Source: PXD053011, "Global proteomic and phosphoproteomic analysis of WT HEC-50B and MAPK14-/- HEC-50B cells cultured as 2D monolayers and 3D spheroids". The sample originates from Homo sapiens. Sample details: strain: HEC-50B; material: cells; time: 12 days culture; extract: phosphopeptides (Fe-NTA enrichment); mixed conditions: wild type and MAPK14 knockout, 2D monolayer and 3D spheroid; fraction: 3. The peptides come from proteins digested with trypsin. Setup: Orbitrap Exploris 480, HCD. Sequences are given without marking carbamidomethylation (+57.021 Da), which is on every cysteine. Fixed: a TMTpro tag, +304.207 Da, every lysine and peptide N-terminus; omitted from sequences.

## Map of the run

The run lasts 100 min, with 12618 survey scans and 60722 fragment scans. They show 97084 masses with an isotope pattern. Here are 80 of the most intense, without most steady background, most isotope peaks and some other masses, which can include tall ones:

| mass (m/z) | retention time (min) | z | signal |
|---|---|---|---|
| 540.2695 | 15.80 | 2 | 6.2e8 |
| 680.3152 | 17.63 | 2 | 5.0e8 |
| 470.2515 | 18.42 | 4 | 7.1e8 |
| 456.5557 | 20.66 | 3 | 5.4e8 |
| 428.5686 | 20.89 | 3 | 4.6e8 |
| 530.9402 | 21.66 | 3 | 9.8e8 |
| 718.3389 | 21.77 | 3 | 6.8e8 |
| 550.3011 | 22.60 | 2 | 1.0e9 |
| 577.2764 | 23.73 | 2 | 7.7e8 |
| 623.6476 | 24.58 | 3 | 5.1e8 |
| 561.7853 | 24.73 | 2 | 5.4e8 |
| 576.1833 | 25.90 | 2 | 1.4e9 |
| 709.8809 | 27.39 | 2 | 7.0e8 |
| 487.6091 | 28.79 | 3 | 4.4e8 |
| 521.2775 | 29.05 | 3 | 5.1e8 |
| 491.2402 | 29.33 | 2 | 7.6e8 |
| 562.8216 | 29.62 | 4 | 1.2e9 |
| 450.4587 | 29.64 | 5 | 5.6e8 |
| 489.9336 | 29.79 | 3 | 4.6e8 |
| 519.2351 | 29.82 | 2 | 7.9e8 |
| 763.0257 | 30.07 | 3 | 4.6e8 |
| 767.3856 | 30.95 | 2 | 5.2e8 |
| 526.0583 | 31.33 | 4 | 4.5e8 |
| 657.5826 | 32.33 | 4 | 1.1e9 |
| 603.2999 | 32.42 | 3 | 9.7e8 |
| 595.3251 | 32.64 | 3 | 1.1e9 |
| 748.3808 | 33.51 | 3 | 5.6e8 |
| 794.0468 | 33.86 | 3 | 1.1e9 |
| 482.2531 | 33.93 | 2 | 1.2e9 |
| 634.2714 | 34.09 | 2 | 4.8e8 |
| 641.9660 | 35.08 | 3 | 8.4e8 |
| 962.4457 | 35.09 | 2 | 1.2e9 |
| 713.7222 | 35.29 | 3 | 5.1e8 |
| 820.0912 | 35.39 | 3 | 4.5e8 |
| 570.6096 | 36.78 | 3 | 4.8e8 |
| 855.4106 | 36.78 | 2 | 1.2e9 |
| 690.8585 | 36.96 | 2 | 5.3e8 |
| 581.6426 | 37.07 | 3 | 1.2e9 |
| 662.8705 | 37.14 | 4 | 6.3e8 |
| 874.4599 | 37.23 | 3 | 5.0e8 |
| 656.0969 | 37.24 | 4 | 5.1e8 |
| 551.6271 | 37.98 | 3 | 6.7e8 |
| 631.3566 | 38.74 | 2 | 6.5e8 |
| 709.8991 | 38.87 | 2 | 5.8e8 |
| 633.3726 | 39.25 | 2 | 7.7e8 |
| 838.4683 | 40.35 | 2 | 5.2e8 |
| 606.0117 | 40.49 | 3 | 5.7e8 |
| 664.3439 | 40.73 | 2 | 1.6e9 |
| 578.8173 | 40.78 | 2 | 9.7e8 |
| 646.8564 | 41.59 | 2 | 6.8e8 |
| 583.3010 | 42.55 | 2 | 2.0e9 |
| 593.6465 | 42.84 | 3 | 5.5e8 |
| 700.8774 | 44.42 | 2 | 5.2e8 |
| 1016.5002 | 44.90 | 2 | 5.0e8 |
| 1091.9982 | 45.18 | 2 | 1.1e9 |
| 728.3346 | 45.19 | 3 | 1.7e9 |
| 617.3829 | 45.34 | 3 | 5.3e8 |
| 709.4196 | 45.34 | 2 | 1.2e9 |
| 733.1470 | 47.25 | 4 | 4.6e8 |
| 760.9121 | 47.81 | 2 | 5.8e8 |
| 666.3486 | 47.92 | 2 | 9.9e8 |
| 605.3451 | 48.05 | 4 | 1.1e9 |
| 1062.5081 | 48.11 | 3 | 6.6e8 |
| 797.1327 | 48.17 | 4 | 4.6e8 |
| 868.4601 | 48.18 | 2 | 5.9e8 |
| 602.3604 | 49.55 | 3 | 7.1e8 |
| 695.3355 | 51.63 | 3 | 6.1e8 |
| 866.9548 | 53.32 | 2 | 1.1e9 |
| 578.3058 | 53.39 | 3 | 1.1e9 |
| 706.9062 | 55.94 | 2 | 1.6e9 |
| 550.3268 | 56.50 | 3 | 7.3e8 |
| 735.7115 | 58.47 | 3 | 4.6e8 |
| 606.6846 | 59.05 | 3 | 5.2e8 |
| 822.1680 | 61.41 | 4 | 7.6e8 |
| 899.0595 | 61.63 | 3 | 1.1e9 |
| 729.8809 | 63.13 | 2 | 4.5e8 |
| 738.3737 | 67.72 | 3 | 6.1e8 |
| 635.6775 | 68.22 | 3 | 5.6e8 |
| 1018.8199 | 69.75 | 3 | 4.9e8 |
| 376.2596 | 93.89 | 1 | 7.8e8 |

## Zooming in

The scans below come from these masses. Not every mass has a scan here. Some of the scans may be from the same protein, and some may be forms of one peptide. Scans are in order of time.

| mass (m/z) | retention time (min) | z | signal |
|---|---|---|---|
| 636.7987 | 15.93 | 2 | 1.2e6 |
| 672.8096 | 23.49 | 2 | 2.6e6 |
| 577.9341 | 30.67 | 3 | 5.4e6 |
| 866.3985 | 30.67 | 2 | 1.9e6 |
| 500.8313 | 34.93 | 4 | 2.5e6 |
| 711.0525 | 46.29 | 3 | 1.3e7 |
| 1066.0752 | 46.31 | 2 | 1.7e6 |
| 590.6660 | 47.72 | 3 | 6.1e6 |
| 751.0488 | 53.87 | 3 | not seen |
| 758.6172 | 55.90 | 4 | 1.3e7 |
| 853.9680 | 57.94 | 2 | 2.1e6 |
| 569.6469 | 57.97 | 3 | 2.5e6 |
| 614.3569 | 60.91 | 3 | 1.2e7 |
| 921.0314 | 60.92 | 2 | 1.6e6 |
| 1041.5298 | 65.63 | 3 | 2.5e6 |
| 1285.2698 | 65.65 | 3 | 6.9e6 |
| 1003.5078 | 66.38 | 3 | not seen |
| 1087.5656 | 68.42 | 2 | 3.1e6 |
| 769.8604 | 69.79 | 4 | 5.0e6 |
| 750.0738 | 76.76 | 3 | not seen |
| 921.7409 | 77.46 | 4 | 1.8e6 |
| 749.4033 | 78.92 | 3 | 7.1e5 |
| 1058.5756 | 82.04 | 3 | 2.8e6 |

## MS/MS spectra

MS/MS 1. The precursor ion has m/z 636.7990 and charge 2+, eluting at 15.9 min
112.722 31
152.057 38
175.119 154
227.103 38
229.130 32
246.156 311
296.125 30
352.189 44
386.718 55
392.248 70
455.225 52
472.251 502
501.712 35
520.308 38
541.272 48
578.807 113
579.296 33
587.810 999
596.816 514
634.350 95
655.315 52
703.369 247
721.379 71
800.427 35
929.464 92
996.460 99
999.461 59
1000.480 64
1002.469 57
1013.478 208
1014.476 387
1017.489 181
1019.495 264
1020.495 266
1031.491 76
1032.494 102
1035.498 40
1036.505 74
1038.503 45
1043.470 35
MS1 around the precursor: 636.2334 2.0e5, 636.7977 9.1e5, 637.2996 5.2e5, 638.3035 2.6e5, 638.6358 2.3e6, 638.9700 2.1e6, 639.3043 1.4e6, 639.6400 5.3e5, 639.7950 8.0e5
Best candidate: SQNS[Phospho]PEAR (prob. 0.99)
Source protein: Transcription elongation factor A protein 1 (TCEA1, P23193)
Annotation:
175.119,y1
227.103,int(PE)
229.130,y2-NH3
246.156,y2
392.248,b1
455.225,y4-NH3
472.251,y4
520.308,b2
541.272,y5-H3PO4
587.810,parent-H3PO4^2+
634.350,b3
655.315,y6-H3PO4
703.369,b4-H3PO4
800.427,b5-H3PO4
929.464,b6-H3PO4

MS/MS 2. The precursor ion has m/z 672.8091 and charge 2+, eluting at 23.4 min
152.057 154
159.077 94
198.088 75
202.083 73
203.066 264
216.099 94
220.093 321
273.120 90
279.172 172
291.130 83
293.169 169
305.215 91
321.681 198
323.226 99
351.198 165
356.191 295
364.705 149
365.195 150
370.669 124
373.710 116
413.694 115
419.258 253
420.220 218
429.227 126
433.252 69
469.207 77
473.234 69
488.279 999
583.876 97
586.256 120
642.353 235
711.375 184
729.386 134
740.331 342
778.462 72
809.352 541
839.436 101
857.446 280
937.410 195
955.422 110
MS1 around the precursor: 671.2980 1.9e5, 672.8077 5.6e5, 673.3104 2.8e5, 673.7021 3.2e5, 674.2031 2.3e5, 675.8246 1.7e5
Best candidate: NS[Phospho]PGSQVASN (prob. 0.99)
Source protein: 5'-3' exoribonuclease 2 (XRN2, Q9H0D6)
Annotation:
159.077,int(AS)
198.088,int(SQ-H2O)
202.083,y2-H2O
203.066,y2-NH3
216.099,int(SQ)
220.093,y2
273.120,y3-H2O
291.130,y3
305.215,tag ion
419.258,b1
488.279,b2-H3PO4
586.256,b2
642.353,b4-H3PO4
729.386,b5-H3PO4
740.331,b4
809.352,b5-H2O
857.446,b6-H3PO4
937.410,b6-H2O
955.422,b6

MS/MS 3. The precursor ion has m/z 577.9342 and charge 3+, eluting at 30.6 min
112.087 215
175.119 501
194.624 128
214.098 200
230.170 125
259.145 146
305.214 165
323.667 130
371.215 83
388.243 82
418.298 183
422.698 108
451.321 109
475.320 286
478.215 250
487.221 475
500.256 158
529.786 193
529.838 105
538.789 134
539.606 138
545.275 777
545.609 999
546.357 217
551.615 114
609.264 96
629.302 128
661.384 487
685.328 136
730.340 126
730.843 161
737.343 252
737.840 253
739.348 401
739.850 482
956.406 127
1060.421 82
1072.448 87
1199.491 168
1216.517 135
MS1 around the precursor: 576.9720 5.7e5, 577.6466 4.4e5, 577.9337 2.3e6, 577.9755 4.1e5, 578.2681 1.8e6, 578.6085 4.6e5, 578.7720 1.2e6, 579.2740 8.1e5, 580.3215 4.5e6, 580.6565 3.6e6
Best candidate: LGADES[Phospho]EEEGRR (prob. 0.99)
Source protein: Nardilysin (NRDC, O43847)
Annotation:
112.087,imm. R-NH3
175.119,y1
194.624,y3^2+
259.145,y4^2+
305.214,tag ion
323.667,y5^2+
371.215,y3-NH3
388.243,y3
418.298,b1
422.698,y7-H3PO4^2+
475.320,b2
487.221,y8-H3PO4^2+
500.256,y4-NH3
545.275,parent-H3PO4^3+
545.609,parent-H3PO4^3+ iso1
546.357,b3
629.302,y5-NH3
661.384,b4
1216.517,y11-H3PO4

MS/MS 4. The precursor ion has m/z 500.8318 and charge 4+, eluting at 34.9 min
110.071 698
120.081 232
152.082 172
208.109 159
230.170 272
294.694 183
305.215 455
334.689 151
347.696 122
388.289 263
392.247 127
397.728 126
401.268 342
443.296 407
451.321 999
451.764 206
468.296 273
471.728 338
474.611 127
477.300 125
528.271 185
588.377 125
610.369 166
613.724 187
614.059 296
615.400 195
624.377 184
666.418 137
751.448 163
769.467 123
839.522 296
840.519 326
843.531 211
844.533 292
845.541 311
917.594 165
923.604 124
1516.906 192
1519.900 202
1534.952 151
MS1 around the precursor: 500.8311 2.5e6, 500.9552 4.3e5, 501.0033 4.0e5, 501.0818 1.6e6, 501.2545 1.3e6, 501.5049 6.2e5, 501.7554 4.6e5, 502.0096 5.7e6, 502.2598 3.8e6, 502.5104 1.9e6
Best candidate: GKEPPKK (prob. 0.25)
Source protein: Heterogeneous nuclear ribonucleoprotein D-like (HNRNPDL, O14979), if the peptide is right
Annotation:
305.215,tag ion
451.321,y1

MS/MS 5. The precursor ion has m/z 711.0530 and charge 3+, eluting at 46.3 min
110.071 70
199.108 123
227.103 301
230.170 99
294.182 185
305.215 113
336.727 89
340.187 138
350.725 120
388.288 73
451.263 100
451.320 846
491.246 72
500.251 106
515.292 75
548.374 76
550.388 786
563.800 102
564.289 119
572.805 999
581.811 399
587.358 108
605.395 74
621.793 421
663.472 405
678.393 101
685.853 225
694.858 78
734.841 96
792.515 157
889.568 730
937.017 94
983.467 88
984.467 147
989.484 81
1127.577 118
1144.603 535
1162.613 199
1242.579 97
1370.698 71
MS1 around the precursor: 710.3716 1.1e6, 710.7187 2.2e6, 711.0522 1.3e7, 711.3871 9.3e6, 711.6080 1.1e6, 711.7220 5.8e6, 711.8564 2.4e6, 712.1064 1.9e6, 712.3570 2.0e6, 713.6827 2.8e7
Best candidate: RGS[Phospho]LSNAGDPEIVK (prob. 0.99)
Source protein: Nardilysin (NRDC, O43847)
Annotation:
199.108,int(PE-CO)
227.103,int(PE)
294.182,b3-H3PO4^2+
305.215,tag ion
340.187,int(PEI)
350.725,b4-H3PO4^2+
451.263,b6-H3PO4^2+
451.320,y1
491.246,b6-H2O^2+
500.251,b6^2+
515.292,b8-H3PO4^2+
550.388,y2
572.805,b9-H3PO4^2+
587.358,b3-H3PO4
621.793,b9^2+
663.472,y3
678.393,parent-H3PO4^3+
685.853,b11-H3PO4^2+
734.841,b11^2+
792.515,y4
889.568,y5
1144.603,b9-H3PO4
1242.579,b9
1370.698,b11-H3PO4

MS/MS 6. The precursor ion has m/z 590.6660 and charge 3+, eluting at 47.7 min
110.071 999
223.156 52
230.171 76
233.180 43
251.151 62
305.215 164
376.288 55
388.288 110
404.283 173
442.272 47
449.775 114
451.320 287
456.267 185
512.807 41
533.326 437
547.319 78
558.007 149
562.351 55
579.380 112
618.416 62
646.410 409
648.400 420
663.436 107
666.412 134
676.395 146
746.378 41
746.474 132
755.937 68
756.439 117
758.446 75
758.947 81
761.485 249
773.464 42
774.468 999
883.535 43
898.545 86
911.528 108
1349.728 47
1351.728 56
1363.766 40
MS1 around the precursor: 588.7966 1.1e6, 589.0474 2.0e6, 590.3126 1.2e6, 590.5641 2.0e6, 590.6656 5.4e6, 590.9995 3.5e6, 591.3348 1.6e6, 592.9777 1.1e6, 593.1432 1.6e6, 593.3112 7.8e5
Best candidate: VELQHIS[Phospho]QK (prob. 0.99)
Source protein: Protein DBF4 homolog A (DBF4, Q9UBU7)
Annotation:
110.071,imm. H
223.156,int(HI-CO)
251.151,int(HI)
305.215,tag ion
376.288,a1
404.283,b1
449.775,y5-H3PO4^2+
451.320,y1
456.267,b5^2+
512.807,b6^2+
533.326,b2
547.319,b7-H3PO4^2+
558.007,parent-H3PO4^3+
562.351,y2-NH3
579.380,y2
618.416,a3
646.410,b3
648.400,y3-H3PO4
746.378,y3
746.474,a4
761.485,y4-H3PO4
774.468,b4
883.535,a5
898.545,y5-H3PO4
911.528,b5

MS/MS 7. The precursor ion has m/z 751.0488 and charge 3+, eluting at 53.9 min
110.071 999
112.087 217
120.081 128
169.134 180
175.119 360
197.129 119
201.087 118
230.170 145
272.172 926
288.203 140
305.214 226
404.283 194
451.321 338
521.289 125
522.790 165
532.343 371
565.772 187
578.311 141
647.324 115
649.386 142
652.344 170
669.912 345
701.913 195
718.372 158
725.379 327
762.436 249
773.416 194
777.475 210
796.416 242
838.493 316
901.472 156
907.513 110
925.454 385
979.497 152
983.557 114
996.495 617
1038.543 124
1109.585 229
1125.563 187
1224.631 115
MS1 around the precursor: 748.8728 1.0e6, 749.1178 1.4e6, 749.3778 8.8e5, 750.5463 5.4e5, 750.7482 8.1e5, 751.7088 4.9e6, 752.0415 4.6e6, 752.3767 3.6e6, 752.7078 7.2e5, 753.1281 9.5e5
Best candidate: SS[Phospho]QIGAVVSHQSSVIPDR (prob. 0.55); or S[Phospho]SQIGAVVSHQSSVIPDR (prob. 0.35)
These differ only in where the modification sits.
Source protein: Pyridoxine-5'-phosphate oxidase (PNPO, Q9NVS9)
Annotation under the best match:
110.071,imm. H
112.087,imm. R-NH3
175.119,y1
305.214,tag ion
773.416,y7
901.472,y8
1125.563,y10
1224.631,y11

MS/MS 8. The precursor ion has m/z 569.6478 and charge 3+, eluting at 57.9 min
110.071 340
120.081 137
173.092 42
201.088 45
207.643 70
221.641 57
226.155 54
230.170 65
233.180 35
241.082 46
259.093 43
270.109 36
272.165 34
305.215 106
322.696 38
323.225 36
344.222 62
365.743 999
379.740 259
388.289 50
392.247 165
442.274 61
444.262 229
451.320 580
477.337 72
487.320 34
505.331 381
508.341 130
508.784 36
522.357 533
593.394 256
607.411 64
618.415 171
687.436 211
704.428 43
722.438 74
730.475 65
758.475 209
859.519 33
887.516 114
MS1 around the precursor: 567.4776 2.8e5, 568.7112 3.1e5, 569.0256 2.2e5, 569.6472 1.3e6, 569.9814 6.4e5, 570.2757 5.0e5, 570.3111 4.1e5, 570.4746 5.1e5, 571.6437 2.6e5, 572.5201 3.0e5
Best candidate: SLLS[Phospho]AEEAAK (prob. 0.99)
Source protein: Staphylococcal nuclease domain-containing protein 1 (SND1, Q7KZF4)
Annotation:
173.092,int(AE-CO)
201.088,int(AE)
241.082,int(EE-H2O)
259.093,int(EE)
305.215,tag ion
392.247,b1
451.320,y1
477.337,a2
487.320,b2-H2O
505.331,b2
522.357,y2
593.394,y3
618.415,b3
687.436,b4-H3PO4
704.428,y4-H2O
722.438,y4
758.475,b5-H3PO4
887.516,b6-H3PO4

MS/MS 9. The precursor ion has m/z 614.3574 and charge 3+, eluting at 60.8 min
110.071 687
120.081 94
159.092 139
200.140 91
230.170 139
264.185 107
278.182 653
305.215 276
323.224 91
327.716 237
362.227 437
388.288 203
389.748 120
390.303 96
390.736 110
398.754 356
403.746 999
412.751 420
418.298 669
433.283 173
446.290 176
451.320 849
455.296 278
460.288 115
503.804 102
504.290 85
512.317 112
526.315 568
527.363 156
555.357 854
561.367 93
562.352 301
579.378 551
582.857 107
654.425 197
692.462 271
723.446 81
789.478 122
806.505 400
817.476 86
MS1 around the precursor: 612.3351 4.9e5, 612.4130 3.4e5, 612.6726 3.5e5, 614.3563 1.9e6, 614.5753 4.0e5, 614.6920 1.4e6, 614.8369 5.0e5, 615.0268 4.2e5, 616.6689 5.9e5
Best candidate: LHVS[Phospho]TINLQK (prob. 0.98)
Source protein: Serine/threonine-protein kinase mTOR (MTOR, P42345)
Annotation:
110.071,imm. H
278.182,b2^2+
305.215,tag ion
327.716,b3^2+
362.227,b4-H3PO4^2+
390.303,a1
412.751,b5-H3PO4^2+
418.298,b1
451.320,y1
526.315,b7-H3PO4^2+
527.363,a2
555.357,b2
561.367,y2-H2O
562.352,y2-NH3
579.378,y2
582.857,b8-H3PO4^2+
654.425,b3
692.462,y3
723.446,b4-H3PO4
789.478,y4-NH3
806.505,y4

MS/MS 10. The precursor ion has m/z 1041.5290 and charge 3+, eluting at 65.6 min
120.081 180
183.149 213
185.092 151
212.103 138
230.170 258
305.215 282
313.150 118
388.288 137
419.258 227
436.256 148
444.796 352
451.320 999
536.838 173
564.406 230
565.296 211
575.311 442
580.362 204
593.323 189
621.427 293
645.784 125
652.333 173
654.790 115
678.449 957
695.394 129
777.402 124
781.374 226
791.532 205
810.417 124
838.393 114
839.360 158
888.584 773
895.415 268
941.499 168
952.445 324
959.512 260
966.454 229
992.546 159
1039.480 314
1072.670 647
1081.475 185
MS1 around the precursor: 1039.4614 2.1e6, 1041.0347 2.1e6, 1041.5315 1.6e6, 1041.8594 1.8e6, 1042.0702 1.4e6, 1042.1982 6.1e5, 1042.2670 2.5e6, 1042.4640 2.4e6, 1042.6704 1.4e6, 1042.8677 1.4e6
Best candidate: NSSPSIS[Phospho]PNTSFTSDGSPSPLGGIK (prob. 0.45); or NSS[Phospho]PSISPNTSFTSDGSPSPLGGIK (prob. 0.35); or NSSPS[Phospho]ISPNTSFTSDGSPSPLGGIK (prob. 0.10); or NS[Phospho]SPSISPNTSFTSDGSPSPLGGIK (prob. 0.05)
These differ only in where the modification sits.
Source protein: 5'-3' exoribonuclease 2 (XRN2, Q9H0D6)
Annotation under the best match:
120.081,imm. F
185.092,int(SP)
212.103,int(PN)
305.215,tag ion
313.150,int(PNT)
419.258,b1
444.796,y6^2+
451.320,y1
536.838,y8^2+
564.406,y2
575.311,b3-H2O
593.323,b3
621.427,y3
678.449,y4
777.402,b5
791.532,y5
888.584,y6
959.512,b7-H3PO4
1039.480,b7-H2O
1072.670,y8

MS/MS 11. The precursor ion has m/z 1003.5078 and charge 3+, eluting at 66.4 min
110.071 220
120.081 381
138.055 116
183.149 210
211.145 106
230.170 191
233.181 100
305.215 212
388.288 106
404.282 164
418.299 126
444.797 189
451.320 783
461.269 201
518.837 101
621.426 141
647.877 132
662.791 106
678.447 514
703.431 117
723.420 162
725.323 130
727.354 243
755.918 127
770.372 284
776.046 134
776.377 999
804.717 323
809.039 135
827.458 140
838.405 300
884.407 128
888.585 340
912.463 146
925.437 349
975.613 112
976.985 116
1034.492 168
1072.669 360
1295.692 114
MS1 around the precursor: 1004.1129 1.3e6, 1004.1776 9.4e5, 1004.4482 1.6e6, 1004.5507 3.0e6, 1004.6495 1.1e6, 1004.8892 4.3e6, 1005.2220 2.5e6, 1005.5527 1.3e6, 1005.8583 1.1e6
Best candidate: SS[Phospho]PSISPNTSFTSDGSPSPLGGIK (prob. 0.75); or S[Phospho]SPSISPNTSFTSDGSPSPLGGIK (prob. 0.10)
These differ only in where the modification sits.
Source protein: 5'-3' exoribonuclease 2 (XRN2, Q9H0D6)
Annotation under the best match:
120.081,imm. F
183.149,int(PL-CO)
211.145,int(PL)
305.215,tag ion
444.797,y6^2+
451.320,y1
461.269,b2-H3PO4
621.426,y3
678.447,y4
725.323,b4-H2O
838.405,b5-H2O
888.585,y6
925.437,b6-H2O
975.613,y7
1072.669,y8

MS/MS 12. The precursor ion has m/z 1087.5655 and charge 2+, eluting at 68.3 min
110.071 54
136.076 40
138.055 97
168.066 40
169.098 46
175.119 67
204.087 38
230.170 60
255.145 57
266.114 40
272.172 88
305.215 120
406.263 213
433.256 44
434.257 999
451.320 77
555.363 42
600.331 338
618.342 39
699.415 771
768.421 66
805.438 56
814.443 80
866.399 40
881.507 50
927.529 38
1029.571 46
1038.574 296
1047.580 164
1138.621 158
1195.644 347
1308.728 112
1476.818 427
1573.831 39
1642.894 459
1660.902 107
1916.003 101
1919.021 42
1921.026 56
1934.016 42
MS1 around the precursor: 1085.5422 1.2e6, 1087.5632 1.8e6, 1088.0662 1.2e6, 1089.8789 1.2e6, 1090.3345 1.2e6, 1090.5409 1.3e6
Best candidate: no peptide assigned

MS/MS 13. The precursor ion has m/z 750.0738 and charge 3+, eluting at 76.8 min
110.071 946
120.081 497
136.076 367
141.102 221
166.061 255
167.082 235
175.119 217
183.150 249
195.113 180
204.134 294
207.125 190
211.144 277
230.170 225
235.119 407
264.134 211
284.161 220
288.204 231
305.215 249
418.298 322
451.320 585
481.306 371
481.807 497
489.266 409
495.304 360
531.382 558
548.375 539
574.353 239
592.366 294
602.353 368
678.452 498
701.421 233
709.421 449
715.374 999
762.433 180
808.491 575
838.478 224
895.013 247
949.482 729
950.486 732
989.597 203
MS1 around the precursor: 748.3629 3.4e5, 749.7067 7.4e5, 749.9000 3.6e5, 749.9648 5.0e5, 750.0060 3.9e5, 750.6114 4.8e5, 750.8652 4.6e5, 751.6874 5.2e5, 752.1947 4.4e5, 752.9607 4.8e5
Best candidate: LLFIS[Phospho]EPIPHPSNELR with an M+2 precursor (prob. 0.99)
Source protein: Protein DBF4 homolog A (DBF4, Q9UBU7)
Annotation:
110.071,imm. H
120.081,imm. F
175.119,y1
288.204,y2
305.215,tag ion
418.298,b1
531.382,b2
678.452,b3
715.374,y6
949.482,y8
950.486,y8 iso1
989.597,b6-H3PO4

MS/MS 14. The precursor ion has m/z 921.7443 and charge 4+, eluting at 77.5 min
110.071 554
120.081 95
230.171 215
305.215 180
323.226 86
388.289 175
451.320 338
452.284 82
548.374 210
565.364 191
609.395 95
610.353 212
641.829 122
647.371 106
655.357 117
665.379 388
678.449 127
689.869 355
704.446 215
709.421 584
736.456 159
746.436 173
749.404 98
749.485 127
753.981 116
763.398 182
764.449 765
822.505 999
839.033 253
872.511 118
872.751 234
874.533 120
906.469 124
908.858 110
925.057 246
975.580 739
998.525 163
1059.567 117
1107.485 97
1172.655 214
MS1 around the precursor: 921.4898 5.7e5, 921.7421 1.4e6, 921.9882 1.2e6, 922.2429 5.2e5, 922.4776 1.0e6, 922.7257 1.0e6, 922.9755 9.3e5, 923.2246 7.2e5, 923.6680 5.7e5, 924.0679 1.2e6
Best candidate: TGTTVPES[Phospho]IHS[Phospho]FIGDGLVKPEALNK with an M+1 precursor (prob. 0.99)
Source protein: Serine/threonine-protein kinase mTOR (MTOR, P42345)
Annotation:
110.071,imm. H
120.081,imm. F
305.215,tag ion
451.320,y1
565.364,y2
647.371,b4-H2O
655.357,b10-H3PO4^2+
665.379,b4
678.449,y3
704.446,y7^2+
736.456,a5
746.436,b5-H2O
749.485,y4
753.981,y8^2+
764.449,b5
839.033,y10^2+
925.057,y12^2+
975.580,y6
1059.567,b8-H3PO4
1172.655,b9-H3PO4

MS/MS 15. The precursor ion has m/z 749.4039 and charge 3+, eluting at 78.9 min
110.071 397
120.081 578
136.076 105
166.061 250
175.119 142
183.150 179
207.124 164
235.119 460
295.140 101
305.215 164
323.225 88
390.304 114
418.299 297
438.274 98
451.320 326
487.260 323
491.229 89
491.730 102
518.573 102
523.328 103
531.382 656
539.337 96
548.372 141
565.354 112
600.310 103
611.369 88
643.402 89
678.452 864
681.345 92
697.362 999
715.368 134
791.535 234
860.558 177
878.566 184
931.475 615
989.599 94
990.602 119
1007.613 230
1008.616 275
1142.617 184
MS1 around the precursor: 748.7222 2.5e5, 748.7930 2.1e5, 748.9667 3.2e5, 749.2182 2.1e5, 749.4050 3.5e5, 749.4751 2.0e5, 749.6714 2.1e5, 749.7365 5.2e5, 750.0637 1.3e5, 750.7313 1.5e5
Best candidate: LLFISEPIPHPS[Phospho]NELR (prob. 0.99)
Source protein: Protein DBF4 homolog A (DBF4, Q9UBU7)
Annotation:
110.071,imm. H
120.081,imm. F
175.119,y1
207.124,int(PH-CO)
235.119,int(PH)
305.215,tag ion
390.304,a1
418.299,b1
531.382,b2
600.310,y5-H3PO4
678.452,b3
697.362,y6-H3PO4
791.535,b4
860.558,b5-H2O
878.566,b5
931.475,y8-H3PO4
989.599,b6-H2O
1007.613,b6
1008.616,b6 iso1

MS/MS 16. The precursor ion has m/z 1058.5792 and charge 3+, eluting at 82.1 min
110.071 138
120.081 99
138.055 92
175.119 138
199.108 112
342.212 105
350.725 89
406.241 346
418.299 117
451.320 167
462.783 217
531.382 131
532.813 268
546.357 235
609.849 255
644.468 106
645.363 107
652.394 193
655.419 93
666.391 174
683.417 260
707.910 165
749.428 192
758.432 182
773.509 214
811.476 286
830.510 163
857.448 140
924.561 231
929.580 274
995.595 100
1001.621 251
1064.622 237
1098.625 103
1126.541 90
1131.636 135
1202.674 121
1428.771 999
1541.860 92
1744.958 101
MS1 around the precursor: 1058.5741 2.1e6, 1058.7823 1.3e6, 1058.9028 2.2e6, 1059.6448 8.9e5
Best candidate: GLAHQLAS[Phospho]PGLTTLPEASDVGSITLALR with an M+1 precursor (prob. 0.90)
Source protein: Serine/threonine-protein kinase mTOR (MTOR, P42345)
Annotation:
110.071,imm. H
175.119,y1
342.212,b4^2+
406.241,b5^2+
462.783,b6^2+
532.813,b8-H3PO4^2+
546.357,b3
609.849,b10-H3PO4^2+
655.419,a4
666.391,b11-H3PO4^2+
683.417,b4
811.476,b5
830.510,y8
924.561,b6
929.580,y9
995.595,b7
1064.622,b8-H3PO4
1131.636,y11
1202.674,y12
1428.771,y14
1541.860,y15

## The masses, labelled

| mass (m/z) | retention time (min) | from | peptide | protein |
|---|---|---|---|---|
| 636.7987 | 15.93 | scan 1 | SQNS[Phospho]PEAR | TCEA1 |
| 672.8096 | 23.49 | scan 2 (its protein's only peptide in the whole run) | NS[Phospho]PGSQVASN | XRN2 (rests on one peptide) |
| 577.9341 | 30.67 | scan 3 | LGADES[Phospho]EEEGRR | NRDC |
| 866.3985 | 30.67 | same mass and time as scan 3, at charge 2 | LGADES[Phospho]EEEGRR | NRDC |
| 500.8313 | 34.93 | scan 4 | GKEPPKK (only a guess) | HNRNPDL, if the peptide is right |
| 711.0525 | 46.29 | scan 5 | RGS[Phospho]LSNAGDPEIVK | NRDC |
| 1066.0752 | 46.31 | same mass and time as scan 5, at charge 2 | RGS[Phospho]LSNAGDPEIVK | NRDC |
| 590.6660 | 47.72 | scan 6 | VELQHIS[Phospho]QK | DBF4 |
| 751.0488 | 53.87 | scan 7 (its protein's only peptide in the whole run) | SS[Phospho]QIGAVVSHQSSVIPDR (site uncertain) | PNPO (rests on one peptide) |
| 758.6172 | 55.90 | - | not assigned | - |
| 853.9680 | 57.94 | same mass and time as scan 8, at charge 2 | SLLS[Phospho]AEEAAK | SND1 |
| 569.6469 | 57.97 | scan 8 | SLLS[Phospho]AEEAAK | SND1 |
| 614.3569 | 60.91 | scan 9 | LHVS[Phospho]TINLQK | MTOR |
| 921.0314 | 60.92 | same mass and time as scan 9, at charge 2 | LHVS[Phospho]TINLQK | MTOR |
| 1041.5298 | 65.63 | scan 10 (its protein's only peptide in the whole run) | NSSPSIS[Phospho]PNTSFTSDGSPSPLGGIK (site uncertain) | XRN2 (rests on one peptide) |
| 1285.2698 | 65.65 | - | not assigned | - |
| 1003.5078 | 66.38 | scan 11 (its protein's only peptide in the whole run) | SS[Phospho]PSISPNTSFTSDGSPSPLGGIK (site uncertain) | XRN2 (rests on one peptide) |
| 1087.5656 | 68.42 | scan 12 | not assigned | - |
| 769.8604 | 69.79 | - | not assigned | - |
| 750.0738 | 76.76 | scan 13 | LLFIS[Phospho]EPIPHPSNELR with an M+2 precursor | DBF4 |
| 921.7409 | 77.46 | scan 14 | TGTTVPES[Phospho]IHS[Phospho]FIGDGLVKPEALNK with an M+1 precursor | MTOR |
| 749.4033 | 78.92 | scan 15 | LLFISEPIPHPS[Phospho]NELR | DBF4 |
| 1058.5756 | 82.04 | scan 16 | GLAHQLAS[Phospho]PGLTTLPEASDVGSITLALR with an M+1 precursor | MTOR |

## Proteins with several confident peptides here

- Scans 2, 10 and 11: 3 peptides of 5'-3' exoribonuclease 2 (XRN2, Q9H0D6). These scans cover residues 447-456 and 469-493 of its 950 residues.
- Scans 3 and 5: 2 peptides of Nardilysin (NRDC, O43847). These scans cover residues 81-105 of its 1151 residues.
- Scans 6, 13 and 15: 2 peptides of Protein DBF4 homolog A (DBF4, Q9UBU7). These scans cover residues 375-383 and 409-424 of its 674 residues.
- Scans 9, 14 and 16: 3 peptides of Serine/threonine-protein kinase mTOR (MTOR, P42345). These scans cover residues 560-587, 1258-1267 and 2471-2495 of its 2549 residues.